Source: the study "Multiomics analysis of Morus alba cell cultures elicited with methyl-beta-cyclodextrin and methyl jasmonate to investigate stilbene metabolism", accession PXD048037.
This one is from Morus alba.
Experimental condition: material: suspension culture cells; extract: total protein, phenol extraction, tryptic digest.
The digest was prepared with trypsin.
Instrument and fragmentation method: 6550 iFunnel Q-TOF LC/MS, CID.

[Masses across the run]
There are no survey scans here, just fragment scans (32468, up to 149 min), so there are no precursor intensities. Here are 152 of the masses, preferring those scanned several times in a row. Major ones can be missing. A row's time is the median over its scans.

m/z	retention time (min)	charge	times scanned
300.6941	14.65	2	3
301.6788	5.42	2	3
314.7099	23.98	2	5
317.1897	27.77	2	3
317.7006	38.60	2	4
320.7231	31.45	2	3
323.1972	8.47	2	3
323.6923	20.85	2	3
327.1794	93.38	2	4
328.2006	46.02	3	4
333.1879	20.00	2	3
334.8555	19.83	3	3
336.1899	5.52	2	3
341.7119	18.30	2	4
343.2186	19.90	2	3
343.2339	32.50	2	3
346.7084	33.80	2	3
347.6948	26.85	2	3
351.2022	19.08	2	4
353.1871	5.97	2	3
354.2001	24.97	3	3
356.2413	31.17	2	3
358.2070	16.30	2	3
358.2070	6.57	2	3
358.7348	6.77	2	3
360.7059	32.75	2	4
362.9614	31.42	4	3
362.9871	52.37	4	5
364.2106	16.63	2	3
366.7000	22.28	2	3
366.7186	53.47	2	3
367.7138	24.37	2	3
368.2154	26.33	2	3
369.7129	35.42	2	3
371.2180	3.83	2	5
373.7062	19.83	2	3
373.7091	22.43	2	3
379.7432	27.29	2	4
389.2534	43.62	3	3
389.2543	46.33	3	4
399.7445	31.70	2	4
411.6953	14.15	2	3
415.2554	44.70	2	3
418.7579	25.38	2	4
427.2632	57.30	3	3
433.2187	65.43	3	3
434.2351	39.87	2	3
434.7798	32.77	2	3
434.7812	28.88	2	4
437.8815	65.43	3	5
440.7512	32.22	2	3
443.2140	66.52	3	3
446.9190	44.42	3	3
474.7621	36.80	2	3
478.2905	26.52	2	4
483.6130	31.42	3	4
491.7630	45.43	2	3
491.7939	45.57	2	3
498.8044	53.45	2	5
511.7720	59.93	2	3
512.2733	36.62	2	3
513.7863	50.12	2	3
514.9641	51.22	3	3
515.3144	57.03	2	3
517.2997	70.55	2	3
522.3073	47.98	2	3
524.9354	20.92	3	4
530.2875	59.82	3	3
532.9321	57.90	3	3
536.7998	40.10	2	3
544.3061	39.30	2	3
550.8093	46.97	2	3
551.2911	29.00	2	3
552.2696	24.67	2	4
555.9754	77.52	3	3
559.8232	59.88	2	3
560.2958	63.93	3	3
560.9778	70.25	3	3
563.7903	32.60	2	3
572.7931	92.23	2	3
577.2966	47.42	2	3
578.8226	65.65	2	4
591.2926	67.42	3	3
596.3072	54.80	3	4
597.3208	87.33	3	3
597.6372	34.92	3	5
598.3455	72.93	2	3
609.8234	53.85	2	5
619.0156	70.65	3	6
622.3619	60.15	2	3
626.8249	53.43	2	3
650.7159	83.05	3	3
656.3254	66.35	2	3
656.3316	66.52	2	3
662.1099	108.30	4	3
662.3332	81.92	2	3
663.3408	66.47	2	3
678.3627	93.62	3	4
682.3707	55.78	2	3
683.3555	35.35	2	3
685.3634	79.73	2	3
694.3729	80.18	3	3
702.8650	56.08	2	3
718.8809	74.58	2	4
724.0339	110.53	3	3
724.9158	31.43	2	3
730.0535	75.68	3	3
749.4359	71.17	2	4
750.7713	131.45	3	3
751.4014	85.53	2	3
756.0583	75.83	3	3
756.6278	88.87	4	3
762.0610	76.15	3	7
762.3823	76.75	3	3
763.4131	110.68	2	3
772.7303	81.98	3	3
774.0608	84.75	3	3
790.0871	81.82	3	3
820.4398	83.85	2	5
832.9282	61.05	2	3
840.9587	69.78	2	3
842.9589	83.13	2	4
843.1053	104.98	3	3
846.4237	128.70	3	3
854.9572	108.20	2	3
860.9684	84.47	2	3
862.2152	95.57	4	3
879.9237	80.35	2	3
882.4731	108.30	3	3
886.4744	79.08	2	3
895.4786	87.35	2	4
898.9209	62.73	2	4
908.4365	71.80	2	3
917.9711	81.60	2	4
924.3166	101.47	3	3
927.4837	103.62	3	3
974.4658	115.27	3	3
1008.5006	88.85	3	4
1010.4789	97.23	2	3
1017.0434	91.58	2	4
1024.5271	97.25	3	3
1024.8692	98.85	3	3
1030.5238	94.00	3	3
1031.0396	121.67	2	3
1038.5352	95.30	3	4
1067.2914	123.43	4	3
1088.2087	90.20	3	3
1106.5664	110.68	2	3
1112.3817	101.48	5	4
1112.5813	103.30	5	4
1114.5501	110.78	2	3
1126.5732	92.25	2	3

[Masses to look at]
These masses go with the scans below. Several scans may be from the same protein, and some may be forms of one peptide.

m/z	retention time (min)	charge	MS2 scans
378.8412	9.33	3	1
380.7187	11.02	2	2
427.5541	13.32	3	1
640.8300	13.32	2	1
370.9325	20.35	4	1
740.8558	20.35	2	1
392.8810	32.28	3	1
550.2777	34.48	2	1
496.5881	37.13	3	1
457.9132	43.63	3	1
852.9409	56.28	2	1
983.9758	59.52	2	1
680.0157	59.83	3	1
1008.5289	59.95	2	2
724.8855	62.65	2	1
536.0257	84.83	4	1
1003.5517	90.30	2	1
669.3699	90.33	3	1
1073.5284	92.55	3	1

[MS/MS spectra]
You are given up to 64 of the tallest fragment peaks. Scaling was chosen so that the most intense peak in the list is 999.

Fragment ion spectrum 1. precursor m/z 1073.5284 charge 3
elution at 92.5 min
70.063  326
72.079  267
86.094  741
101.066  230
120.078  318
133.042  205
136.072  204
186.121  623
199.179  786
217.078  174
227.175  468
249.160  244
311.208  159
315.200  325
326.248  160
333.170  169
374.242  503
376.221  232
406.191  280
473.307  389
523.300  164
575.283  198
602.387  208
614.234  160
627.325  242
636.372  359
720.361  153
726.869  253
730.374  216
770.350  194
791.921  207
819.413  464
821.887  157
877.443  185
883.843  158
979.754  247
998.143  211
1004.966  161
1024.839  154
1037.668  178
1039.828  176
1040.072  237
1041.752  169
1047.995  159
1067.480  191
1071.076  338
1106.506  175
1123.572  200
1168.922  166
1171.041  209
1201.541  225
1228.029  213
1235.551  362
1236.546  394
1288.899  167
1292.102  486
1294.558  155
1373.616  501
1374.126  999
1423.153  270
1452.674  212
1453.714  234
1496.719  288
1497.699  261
Possible sequences:
- LIFVYIEMDNEDVGKPVSEYFGVSGDAPK (90%)
Labelled peaks: 315.200 = y3+, 730.374 = y8+, 877.443 = y9+, 1452.674 = y14+, 819.413 = y16++, 1047.995 = y20++, 1171.041 = y22++, 1235.551 = y23++, 1292.102 = y24++, 1373.616 = y25++, 1423.153 = y26++, 1496.719 = y27++, 227.175 = b2+, 374.242 = b3+, 473.307 = b4+, 636.372 = b5+, 199.179 = a2+, 186.121 = internal GK, 376.221 = internal VYI, 70.063 = imm. P, 72.079 = imm. V, 86.094 = imm. L/I, 120.078 = imm. F, 136.072 = imm. Y, 1374.126 = y25++ M+1

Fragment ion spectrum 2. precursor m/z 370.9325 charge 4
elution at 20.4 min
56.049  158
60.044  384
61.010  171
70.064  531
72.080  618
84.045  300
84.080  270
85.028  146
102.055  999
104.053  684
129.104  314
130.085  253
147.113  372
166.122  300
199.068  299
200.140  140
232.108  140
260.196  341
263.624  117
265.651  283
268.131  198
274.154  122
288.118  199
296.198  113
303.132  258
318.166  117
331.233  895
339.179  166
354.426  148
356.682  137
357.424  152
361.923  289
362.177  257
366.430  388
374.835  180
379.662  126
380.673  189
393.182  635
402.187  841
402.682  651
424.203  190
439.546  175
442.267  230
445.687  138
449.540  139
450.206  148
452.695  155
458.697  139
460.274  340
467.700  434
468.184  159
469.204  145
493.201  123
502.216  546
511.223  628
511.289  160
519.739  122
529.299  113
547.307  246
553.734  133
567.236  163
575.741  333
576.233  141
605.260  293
Possible sequences:
- VC(cam)HAHPTMSEALK (99%)
Labelled peaks: 147.113 = y1+, 260.196 = y2+, 331.233 = y3+, 166.122 = y3++, 460.274 = y4+, 547.307 = y5+, 274.154 = y5++, 605.260 = b5+, 303.132 = b5++, 402.187 = b7++, 467.700 = b8++, 511.223 = b9++, 575.741 = b10++, 130.085 = y1-NH3+, 442.267 = y4-H2O+, 529.299 = y5-H2O+, 393.182 = b7-H2O++, 458.697 = b8-H2O++, 502.216 = b9-H2O++, 232.108 = a2+, 366.430 = precursor-H2O++++, 288.118 = internal SEA, 60.044 = imm. S, 70.064 = imm. P, 72.080 = imm. V, 84.045 = imm. E-H2O, 84.080 = imm. K-NH3, 102.055 = imm. E, 104.053 = imm. M

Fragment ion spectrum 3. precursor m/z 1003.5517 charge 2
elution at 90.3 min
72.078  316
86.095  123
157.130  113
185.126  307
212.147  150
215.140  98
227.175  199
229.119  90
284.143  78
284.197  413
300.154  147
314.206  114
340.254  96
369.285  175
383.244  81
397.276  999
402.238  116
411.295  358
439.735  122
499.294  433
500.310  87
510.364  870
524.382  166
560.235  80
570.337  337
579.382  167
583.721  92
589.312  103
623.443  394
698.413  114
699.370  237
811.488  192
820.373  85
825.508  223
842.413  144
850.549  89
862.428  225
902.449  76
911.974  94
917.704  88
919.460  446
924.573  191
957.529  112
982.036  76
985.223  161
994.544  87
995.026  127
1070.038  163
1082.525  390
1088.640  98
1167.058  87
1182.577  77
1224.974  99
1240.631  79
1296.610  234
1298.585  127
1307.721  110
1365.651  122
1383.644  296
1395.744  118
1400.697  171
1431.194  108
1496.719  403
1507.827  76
Possible sequences:
- LAVLLISDVYGYEAPNLR (99%)
Labelled peaks: 402.238 = y3+, 499.294 = y4+, 570.337 = y5+, 699.370 = y6+, 862.428 = y7+, 919.460 = y8+, 1082.525 = y9+, 1296.610 = y11+, 1383.644 = y12+, 1496.719 = y13+, 185.126 = b2+, 284.197 = b3+, 397.276 = b4+, 510.364 = b5+, 623.443 = b6+, 825.508 = b8+, 924.573 = b9+, 1307.721 = b12+, 1507.827 = b14+, 902.449 = y8-NH3+, 1365.651 = y12-H2O+, 157.130 = a2+, 369.285 = a4+, 994.544 = precursor-H2O++, 995.026 = precursor-NH3++, 227.175 = internal LL, 314.206 = internal LIS, 340.254 = internal LLI, 72.078 = imm. V, 86.095 = imm. L/I

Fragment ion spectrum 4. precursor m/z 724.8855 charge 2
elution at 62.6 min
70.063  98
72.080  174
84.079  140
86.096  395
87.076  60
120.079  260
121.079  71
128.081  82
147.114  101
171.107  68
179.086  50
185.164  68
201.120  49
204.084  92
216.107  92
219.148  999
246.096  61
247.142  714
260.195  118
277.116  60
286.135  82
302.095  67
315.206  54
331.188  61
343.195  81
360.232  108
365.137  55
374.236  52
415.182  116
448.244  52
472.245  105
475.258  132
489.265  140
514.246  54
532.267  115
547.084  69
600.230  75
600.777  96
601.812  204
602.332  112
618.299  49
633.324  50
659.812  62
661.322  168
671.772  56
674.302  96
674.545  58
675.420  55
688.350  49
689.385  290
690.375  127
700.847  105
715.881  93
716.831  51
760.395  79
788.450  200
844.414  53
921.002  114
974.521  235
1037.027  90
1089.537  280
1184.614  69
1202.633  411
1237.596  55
Possible sequences:
- FVLDGEVTVDNIK (99%)
Labelled peaks: 147.114 = y1+, 260.195 = y2+, 374.236 = y3+, 489.265 = y4+, 689.385 = y6+, 788.450 = y7+, 974.521 = y9+, 1089.537 = y10+, 1202.633 = y11+, 601.812 = y11++, 247.142 = b2+, 360.232 = b3+, 475.258 = b4+, 532.267 = b5+, 661.322 = b6+, 760.395 = b7+, 472.245 = y4-NH3+, 1184.614 = y11-H2O+, 219.148 = a2+, 633.324 = a6+, 715.881 = precursor-H2O++, 415.182 = internal LDGE, 72.080 = imm. V, 86.096 = imm. L/I, 120.079 = imm. F

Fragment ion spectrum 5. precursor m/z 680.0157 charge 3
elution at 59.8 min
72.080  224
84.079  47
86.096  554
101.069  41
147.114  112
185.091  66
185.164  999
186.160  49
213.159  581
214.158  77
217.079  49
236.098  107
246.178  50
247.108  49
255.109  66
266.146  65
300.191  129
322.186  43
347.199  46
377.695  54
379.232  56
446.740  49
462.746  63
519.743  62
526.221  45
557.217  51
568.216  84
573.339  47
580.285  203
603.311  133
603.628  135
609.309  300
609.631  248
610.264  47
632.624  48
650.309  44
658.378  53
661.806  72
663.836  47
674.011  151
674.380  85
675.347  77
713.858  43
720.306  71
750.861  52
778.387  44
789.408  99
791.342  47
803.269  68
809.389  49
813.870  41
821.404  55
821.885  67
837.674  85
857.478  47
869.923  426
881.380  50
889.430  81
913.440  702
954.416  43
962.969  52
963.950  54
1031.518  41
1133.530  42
Possible sequences: not identified

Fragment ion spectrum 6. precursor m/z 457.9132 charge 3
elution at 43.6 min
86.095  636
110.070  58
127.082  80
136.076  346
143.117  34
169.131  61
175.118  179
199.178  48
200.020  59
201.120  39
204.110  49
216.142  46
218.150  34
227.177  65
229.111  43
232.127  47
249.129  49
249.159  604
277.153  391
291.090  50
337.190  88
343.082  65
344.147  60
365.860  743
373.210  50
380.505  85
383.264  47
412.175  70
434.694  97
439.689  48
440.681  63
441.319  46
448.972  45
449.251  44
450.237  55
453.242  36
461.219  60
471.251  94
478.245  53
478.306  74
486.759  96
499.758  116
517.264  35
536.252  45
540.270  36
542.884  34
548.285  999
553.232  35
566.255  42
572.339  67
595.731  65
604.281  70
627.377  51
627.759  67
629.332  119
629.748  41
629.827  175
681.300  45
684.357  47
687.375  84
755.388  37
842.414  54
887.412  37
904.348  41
Possible sequences:
- IYPGVSHGWTVR (99%)
Labelled peaks: 175.118 = y1+, 755.388 = y6+, 842.414 = y7+, 471.251 = y8++, 499.758 = y9++, 548.285 = y10++, 365.860 = y10+++, 277.153 = b2+, 249.159 = a2+, 86.095 = imm. L/I, 110.070 = imm. H, 136.076 = imm. Y

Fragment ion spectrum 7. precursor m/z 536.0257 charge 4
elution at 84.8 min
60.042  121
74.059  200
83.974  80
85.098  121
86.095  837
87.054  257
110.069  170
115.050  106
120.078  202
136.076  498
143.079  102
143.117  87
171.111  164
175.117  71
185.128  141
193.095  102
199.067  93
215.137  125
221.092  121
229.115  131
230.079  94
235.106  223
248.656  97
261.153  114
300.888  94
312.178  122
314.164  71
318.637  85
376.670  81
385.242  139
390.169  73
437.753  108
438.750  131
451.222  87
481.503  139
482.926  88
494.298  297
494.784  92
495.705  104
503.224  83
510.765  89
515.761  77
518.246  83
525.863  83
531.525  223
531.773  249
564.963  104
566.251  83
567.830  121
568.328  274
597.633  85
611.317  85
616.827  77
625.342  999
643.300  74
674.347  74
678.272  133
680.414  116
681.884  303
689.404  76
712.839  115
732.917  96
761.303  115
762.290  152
Possible sequences:
- YGLDDNTLDFIGHAIALHR (99%)
Labelled peaks: 175.117 = y1+, 312.178 = y2+, 248.656 = y4++, 680.414 = y6+, 437.753 = y8++, 494.298 = y9++, 567.830 = y10++, 625.342 = y11++, 681.884 = y12++, 564.963 = y15+++, 221.092 = b2+, 678.272 = b6+, 616.827 = y11-NH3++, 761.303 = b7-H2O+, 762.290 = b7-NH3+, 193.095 = a2+, 531.525 = precursor-H2O++++, 531.773 = precursor-NH3++++, 143.117 = internal GL-CO, 171.111 = internal GL, 185.128 = internal AI, 215.137 = internal TL, 230.079 = internal DN, 74.059 = imm. T, 86.095 = imm. L/I, 87.054 = imm. N, 110.069 = imm. H, 120.078 = imm. F, 136.076 = imm. Y

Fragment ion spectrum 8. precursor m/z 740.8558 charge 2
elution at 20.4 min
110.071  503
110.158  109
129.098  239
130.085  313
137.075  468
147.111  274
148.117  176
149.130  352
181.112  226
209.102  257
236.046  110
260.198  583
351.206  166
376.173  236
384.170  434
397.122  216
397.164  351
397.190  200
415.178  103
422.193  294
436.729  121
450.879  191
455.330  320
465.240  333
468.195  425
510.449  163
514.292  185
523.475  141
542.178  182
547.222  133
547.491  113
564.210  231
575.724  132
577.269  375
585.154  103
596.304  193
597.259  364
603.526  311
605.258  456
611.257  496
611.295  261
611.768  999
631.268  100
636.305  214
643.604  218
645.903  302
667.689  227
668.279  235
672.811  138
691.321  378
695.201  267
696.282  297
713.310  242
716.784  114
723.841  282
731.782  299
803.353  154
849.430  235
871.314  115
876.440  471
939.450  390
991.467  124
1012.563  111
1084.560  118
Same neutral mass as scan 2, at another charge and at about the same time. Shared peaks include that scan's b5+, y1+ and y2+.
Possible sequences:
- VC(cam)HAHPTMSEALK (99%)
Labelled peaks: 147.111 = y1+, 260.198 = y2+, 876.440 = y8+, 1084.560 = y10+, 611.295 = y11++, 691.321 = y12++, 397.164 = b3+, 468.195 = b4+, 605.258 = b5+, 803.353 = b7+, 611.257 = b11++, 130.085 = y1-NH3+, 110.071 = imm. H

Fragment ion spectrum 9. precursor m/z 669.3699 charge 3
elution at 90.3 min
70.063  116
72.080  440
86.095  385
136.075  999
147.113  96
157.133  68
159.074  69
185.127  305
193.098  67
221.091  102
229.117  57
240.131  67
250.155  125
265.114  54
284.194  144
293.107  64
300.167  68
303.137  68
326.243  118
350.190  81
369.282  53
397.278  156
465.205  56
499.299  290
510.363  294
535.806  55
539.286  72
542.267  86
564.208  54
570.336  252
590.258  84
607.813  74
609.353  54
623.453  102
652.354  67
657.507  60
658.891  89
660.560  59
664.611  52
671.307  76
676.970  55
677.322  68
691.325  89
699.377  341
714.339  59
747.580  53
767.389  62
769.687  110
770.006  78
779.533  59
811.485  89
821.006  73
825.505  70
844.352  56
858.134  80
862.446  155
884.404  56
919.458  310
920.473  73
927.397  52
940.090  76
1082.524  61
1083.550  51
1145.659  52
Same neutral mass as scan 3, at another charge and at about the same time. Recurring here: that scan's b6+, b8+, y4+, y5+, y6+, y7+, y8+ and y9+.
Possible sequences:
- LAVLLISDVYGYEAPNLR (99%)
Labelled peaks: 499.299 = y4+, 250.155 = y4++, 570.336 = y5+, 699.377 = y6+, 350.190 = y6++, 862.446 = y7+, 919.458 = y8+, 1082.524 = y9+, 185.127 = b2+, 284.194 = b3+, 397.278 = b4+, 510.363 = b5+, 623.453 = b6+, 825.505 = b8+, 157.133 = a2+, 369.282 = a4+, 193.098 = internal YG-CO, 221.091 = internal YG, 326.243 = internal VLL, 70.063 = imm. P, 72.080 = imm. V, 86.095 = imm. L/I, 136.075 = imm. Y

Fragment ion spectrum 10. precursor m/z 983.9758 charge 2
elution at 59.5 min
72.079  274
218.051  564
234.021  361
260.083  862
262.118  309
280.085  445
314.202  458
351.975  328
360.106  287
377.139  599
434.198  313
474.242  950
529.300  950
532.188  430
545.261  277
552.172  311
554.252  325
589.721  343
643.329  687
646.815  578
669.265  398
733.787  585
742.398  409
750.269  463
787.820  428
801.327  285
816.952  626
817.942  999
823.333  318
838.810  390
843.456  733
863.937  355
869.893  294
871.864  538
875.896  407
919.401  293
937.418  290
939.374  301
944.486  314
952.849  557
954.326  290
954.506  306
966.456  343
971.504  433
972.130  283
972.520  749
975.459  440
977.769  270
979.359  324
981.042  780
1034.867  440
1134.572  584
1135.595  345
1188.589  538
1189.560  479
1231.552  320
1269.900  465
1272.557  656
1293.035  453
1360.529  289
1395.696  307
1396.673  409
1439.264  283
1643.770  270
Possible sequences:
- LEDDVNFYQTVNPDVAK (90%)
Labelled peaks: 529.300 = y5+, 643.329 = y6+, 742.398 = y7+, 843.456 = y8+, 971.504 = y9+, 1134.572 = y10+, 1395.696 = y12+, 954.506 = y9-NH3+, 554.252 = b5-H2O+, 669.265 = b6-NH3+, 975.459 = precursor-NH3++, 72.079 = imm. V

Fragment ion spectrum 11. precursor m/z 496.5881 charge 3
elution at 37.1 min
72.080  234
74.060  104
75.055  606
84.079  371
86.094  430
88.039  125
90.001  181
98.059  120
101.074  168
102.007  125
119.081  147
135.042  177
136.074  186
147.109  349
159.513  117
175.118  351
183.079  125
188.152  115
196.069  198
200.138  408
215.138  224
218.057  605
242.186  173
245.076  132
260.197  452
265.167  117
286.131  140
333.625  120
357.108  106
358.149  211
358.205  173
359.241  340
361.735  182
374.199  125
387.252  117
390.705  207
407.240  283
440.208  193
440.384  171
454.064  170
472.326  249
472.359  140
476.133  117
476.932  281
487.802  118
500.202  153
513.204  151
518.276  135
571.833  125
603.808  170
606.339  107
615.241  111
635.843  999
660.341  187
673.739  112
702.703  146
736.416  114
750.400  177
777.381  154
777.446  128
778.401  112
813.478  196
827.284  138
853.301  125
Possible sequences:
- GC(cam)EEAKPVIEDLK (85%)
Labelled peaks: 74.060 = y1++, 260.197 = y2+, 813.478 = y7+, 407.240 = y7++, 635.843 = y11++, 218.057 = b2+, 242.186 = y2-H2O+, 72.080 = imm. V, 84.079 = imm. K-NH3, 86.094 = imm. L/I, 88.039 = imm. D

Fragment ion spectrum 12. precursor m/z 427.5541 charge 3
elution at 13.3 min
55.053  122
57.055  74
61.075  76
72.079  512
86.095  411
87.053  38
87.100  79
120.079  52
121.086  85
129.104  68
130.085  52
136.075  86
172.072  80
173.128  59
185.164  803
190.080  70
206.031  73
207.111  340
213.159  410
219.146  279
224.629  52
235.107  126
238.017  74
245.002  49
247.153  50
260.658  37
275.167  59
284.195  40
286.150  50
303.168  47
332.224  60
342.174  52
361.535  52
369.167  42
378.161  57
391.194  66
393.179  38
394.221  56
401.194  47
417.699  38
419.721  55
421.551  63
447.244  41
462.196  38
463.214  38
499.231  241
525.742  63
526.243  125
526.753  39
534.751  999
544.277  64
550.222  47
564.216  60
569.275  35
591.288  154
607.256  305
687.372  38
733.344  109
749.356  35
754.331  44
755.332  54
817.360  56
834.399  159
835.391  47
Possible sequences:
- VIAYTGNDDGKK (99%)
Labelled peaks: 332.224 = y3+, 733.344 = y7+, 417.699 = y8++, 499.231 = y9++, 534.751 = y10++, 591.288 = y11++, 213.159 = b2+, 284.195 = b3+, 834.399 = b8+, 130.085 = y1-NH3+, 544.277 = y5-H2O+, 525.742 = y10-H2O++, 526.243 = y10-NH3++, 817.360 = b8-NH3+, 185.164 = a2+, 421.551 = precursor-H2O+++, 172.072 = internal GN, 207.111 = internal AY-CO, 235.107 = internal AY, 72.079 = imm. V, 86.095 = imm. L/I, 136.075 = imm. Y

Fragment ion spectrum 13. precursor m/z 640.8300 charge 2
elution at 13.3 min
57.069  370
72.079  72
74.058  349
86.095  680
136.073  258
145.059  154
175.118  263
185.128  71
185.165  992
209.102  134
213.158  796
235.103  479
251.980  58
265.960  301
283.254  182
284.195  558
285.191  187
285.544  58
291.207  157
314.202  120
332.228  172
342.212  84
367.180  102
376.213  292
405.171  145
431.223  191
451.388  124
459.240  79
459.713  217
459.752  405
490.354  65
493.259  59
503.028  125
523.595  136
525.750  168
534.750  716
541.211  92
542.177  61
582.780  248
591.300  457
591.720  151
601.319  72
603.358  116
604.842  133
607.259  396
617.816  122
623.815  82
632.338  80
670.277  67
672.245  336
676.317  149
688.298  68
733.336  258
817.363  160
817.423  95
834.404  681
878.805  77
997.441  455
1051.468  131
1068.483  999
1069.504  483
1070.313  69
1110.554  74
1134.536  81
The same neutral mass as scan 12, in a different charge state and at about the same time. The peaks in common include scan 12's b2+, b3+, b8+, y3+, y7+, y10++ and y11++.
Possible sequences:
- VIAYTGNDDGKK (99%)
Labelled peaks: 332.228 = y3+, 676.317 = y6+, 733.336 = y7+, 367.180 = y7++, 997.441 = y9+, 1068.483 = y10+, 534.750 = y10++, 591.300 = y11++, 213.158 = b2+, 284.195 = b3+, 834.404 = b8+, 1134.536 = b11+, 1051.468 = y10-NH3+, 525.750 = y10-H2O++, 582.780 = y11-NH3++, 817.363 = b8-NH3+, 185.165 = a2+, 185.128 = internal IA, 72.079 = imm. V, 74.058 = imm. T, 86.095 = imm. L/I, 136.073 = imm. Y

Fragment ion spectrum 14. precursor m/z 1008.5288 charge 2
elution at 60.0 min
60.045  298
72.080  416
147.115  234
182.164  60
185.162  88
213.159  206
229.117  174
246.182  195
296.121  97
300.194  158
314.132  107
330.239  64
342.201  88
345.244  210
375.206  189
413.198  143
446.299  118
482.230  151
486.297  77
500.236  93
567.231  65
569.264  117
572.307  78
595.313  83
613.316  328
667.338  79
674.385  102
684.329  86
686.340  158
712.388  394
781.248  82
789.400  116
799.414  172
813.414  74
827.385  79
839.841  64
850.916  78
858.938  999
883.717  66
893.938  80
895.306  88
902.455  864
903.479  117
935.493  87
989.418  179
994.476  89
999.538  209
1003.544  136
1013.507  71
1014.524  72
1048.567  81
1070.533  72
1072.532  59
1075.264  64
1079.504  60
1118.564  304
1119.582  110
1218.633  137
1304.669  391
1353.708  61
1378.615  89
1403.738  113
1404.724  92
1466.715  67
Possible sequences:
- LVSPSEVSVDTIDGGNTVVK (99%)
Labelled peaks: 147.115 = y1+, 246.182 = y2+, 345.244 = y3+, 446.299 = y4+, 674.385 = y7+, 789.400 = y8+, 1003.544 = y10+, 1118.564 = y11+, 1304.669 = y13+, 1403.738 = y14+, 858.938 = y17++, 902.455 = y18++, 213.159 = b2+, 300.194 = b3+, 613.316 = b6+, 712.388 = b7+, 799.414 = b8+, 1013.507 = b10+, 893.938 = y18-NH3++, 595.313 = b6-H2O+, 185.162 = a2+, 999.538 = precursor-H2O++, 229.117 = internal EV, 314.132 = internal PSE, 500.236 = internal PSEVS, 60.045 = imm. S, 72.080 = imm. V

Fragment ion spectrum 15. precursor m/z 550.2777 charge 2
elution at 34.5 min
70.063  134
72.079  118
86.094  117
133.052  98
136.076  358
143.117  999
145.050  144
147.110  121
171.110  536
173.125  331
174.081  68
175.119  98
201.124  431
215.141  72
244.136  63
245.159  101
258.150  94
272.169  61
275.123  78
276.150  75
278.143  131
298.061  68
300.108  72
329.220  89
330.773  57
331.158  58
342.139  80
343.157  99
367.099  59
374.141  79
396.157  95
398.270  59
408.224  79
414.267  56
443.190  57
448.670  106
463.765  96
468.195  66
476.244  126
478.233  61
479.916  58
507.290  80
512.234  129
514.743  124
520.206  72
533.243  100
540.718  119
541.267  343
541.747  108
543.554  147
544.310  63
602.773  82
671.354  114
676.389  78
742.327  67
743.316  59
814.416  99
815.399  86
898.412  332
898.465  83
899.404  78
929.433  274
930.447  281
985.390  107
Possible sequences:
- AVDGSYVFNK (99%)
Labelled peaks: 147.110 = y1+, 408.224 = y3+, 507.290 = y4+, 814.416 = y7+, 929.433 = y8+, 171.110 = b2+, 343.157 = b4+, 143.117 = a2+, 541.267 = precursor-H2O++, 72.079 = imm. V, 136.076 = imm. Y

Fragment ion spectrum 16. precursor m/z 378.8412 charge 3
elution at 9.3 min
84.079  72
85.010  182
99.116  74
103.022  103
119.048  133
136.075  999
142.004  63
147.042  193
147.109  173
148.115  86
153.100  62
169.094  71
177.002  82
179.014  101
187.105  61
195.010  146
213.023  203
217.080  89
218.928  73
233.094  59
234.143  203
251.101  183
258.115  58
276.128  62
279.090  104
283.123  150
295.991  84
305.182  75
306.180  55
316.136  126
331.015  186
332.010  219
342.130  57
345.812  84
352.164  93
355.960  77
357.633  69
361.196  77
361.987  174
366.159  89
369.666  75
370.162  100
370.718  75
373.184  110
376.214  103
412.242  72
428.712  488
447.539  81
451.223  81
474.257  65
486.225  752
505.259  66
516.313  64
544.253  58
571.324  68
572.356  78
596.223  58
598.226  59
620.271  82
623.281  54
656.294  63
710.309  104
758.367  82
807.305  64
Possible sequences:
- YDVHDEAASK (99%)
Labelled peaks: 234.143 = y2+, 305.182 = y3+, 376.214 = y4+, 505.259 = y5+, 428.712 = y8++, 486.225 = y9++, 258.115 = b4++, 251.101 = a2+, 136.075 = imm. Y

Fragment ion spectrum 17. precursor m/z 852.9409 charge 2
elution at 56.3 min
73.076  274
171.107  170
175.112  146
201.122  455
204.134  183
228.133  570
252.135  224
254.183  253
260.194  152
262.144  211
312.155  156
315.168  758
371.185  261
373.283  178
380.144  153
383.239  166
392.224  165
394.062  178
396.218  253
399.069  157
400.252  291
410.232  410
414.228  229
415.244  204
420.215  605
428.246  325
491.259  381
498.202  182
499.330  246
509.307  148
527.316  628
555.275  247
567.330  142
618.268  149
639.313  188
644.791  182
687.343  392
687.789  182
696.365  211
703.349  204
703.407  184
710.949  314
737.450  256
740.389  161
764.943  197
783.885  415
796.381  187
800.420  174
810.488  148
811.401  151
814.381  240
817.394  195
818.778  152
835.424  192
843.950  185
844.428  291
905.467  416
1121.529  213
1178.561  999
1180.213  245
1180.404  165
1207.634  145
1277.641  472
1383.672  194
Possible sequences:
- LNSLVGSESDVLASASR (99%)
Labelled peaks: 420.215 = y4+, 491.259 = y5+, 703.407 = y7+, 905.467 = y9+, 1121.529 = y11+, 1178.561 = y12+, 1277.641 = y13+, 639.313 = y13++, 228.133 = b2+, 315.168 = b3+, 428.246 = b4+, 527.316 = b5+, 800.420 = b8+, 687.343 = y14-NH3++, 410.232 = b4-H2O+, 509.307 = b5-H2O+, 400.252 = a4+, 843.950 = precursor-H2O++, 844.428 = precursor-NH3++, 201.122 = internal SL

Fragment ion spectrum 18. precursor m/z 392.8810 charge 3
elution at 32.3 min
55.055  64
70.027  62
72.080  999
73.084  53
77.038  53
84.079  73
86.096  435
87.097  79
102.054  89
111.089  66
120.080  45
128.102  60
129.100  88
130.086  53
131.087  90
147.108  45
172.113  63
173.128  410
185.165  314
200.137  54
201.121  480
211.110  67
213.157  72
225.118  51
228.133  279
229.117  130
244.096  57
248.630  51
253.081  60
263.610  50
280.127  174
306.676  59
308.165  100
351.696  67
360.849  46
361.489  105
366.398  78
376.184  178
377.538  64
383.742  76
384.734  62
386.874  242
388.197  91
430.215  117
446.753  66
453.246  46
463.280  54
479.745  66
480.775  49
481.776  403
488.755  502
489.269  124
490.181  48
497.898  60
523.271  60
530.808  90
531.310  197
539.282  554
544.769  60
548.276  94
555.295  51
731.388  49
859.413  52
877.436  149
Possible sequences:
- VTVESLTYHK (90%)
Labelled peaks: 548.276 = y4+, 877.436 = y7+, 488.755 = y8++, 539.282 = y9++, 201.121 = b2+, 129.100 = y1-H2O+, 130.086 = y1-NH3+, 859.413 = y7-H2O+, 430.215 = y7-H2O++, 479.745 = y8-H2O++, 173.128 = a2+, 386.874 = precursor-H2O+++, 229.117 = internal VE, 72.080 = imm. V, 84.079 = imm. K-NH3, 86.096 = imm. L/I, 102.054 = imm. E, 73.084 = imm. V M+1

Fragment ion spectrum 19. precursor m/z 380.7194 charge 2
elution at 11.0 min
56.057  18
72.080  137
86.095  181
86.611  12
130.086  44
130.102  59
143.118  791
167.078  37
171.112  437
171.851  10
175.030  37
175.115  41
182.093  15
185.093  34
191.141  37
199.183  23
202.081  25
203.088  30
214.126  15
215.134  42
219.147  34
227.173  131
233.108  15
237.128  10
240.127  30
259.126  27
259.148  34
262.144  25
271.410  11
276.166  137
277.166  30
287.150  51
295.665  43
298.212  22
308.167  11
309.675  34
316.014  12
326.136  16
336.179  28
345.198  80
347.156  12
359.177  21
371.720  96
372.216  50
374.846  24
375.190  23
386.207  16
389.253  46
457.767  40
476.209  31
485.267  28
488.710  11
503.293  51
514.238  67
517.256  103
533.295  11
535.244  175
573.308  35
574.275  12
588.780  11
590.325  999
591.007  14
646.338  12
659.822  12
Possible sequences:
- AVSNLTR (99%)
Labelled peaks: 175.115 = y1+, 276.166 = y2+, 389.253 = y3+, 503.293 = y4+, 590.325 = y5+, 295.665 = y5++, 345.198 = y6++, 171.112 = b2+, 485.267 = b5+, 573.308 = y5-NH3+, 287.150 = y5-NH3++, 143.118 = a2+, 371.720 = precursor-H2O++, 202.081 = internal SN, 72.080 = imm. V, 86.095 = imm. L/I

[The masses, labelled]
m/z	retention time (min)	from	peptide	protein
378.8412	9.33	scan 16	YDVHDEAASK	Dienelactone hydrolase domain-containing protein (W9RL70)
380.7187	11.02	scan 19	AVSNLTR	Dihydrolipoyl dehydrogenase (W9R882)
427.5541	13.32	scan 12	VIAYTGNDDGKK	Protein disulfide-isomerase (W9RV77)
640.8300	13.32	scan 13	VIAYTGNDDGKK	Protein disulfide-isomerase (W9RV77)
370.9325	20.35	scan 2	VC(cam)HAHPTMSEALK	Dihydrolipoyl dehydrogenase (W9R882)
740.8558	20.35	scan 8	VC(cam)HAHPTMSEALK	Dihydrolipoyl dehydrogenase (W9R882)
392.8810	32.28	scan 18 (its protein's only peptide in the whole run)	VTVESLTYHK	Pollen-specific protein SF3 (W9RG07) (rests on one peptide)
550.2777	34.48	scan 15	AVDGSYVFNK	Guanosine nucleotide diphosphate dissociation inhibitor (W9RN40)
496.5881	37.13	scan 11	GC(cam)EEAKPVIEDLK	Dienelactone hydrolase domain-containing protein (W9RL70)
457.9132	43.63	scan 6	IYPGVSHGWTVR	Dienelactone hydrolase domain-containing protein (W9RL70)
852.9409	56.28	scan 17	LNSLVGSESDVLASASR	Protein disulfide-isomerase (W9RV77)
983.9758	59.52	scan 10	LEDDVNFYQTVNPDVAK	Protein disulfide-isomerase (W9RV77)
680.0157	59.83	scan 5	unknown	-
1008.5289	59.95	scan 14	LVSPSEVSVDTIDGGNTVVK	Dihydrolipoyl dehydrogenase (W9R882)
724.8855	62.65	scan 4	FVLDGEVTVDNIK	Protein disulfide-isomerase (W9RV77)
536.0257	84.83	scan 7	YGLDDNTLDFIGHAIALHR	Guanosine nucleotide diphosphate dissociation inhibitor (W9RN40)
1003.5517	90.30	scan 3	LAVLLISDVYGYEAPNLR	Dienelactone hydrolase domain-containing protein (W9RL70)
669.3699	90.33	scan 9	LAVLLISDVYGYEAPNLR	Dienelactone hydrolase domain-containing protein (W9RL70)
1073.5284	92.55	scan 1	LIFVYIEMDNEDVGKPVSEYFGVSGDAPK	Protein disulfide-isomerase (W9RV77)

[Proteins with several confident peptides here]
- Scans 1, 4, 10, 12, 13 and 17: 5 peptides of Protein disulfide-isomerase (L484_007658, W9RV77, Morus notabilis). These scans cover residues 228-261 and 355-408 of its 583 residues.
- Scans 2, 8, 14 and 19: 3 peptides of Dihydrolipoyl dehydrogenase (L484_026150, W9R882, Morus notabilis). These scans cover residues 125-131, 151-170 and 476-488 of its 501 residues.
- Scans 3, 6, 9, 11 and 16: 4 peptides of Dienelactone hydrolase domain-containing protein (L484_010049, W9RL70, Morus notabilis). These scans cover residues 40-57, 102-114 and 201-222 of its 240 residues.
- Scans 7 and 15: 2 peptides of Guanosine nucleotide diphosphate dissociation inhibitor (L484_020326, W9RN40, Morus notabilis). These scans cover residues 103-112 and 182-200 of its 452 residues.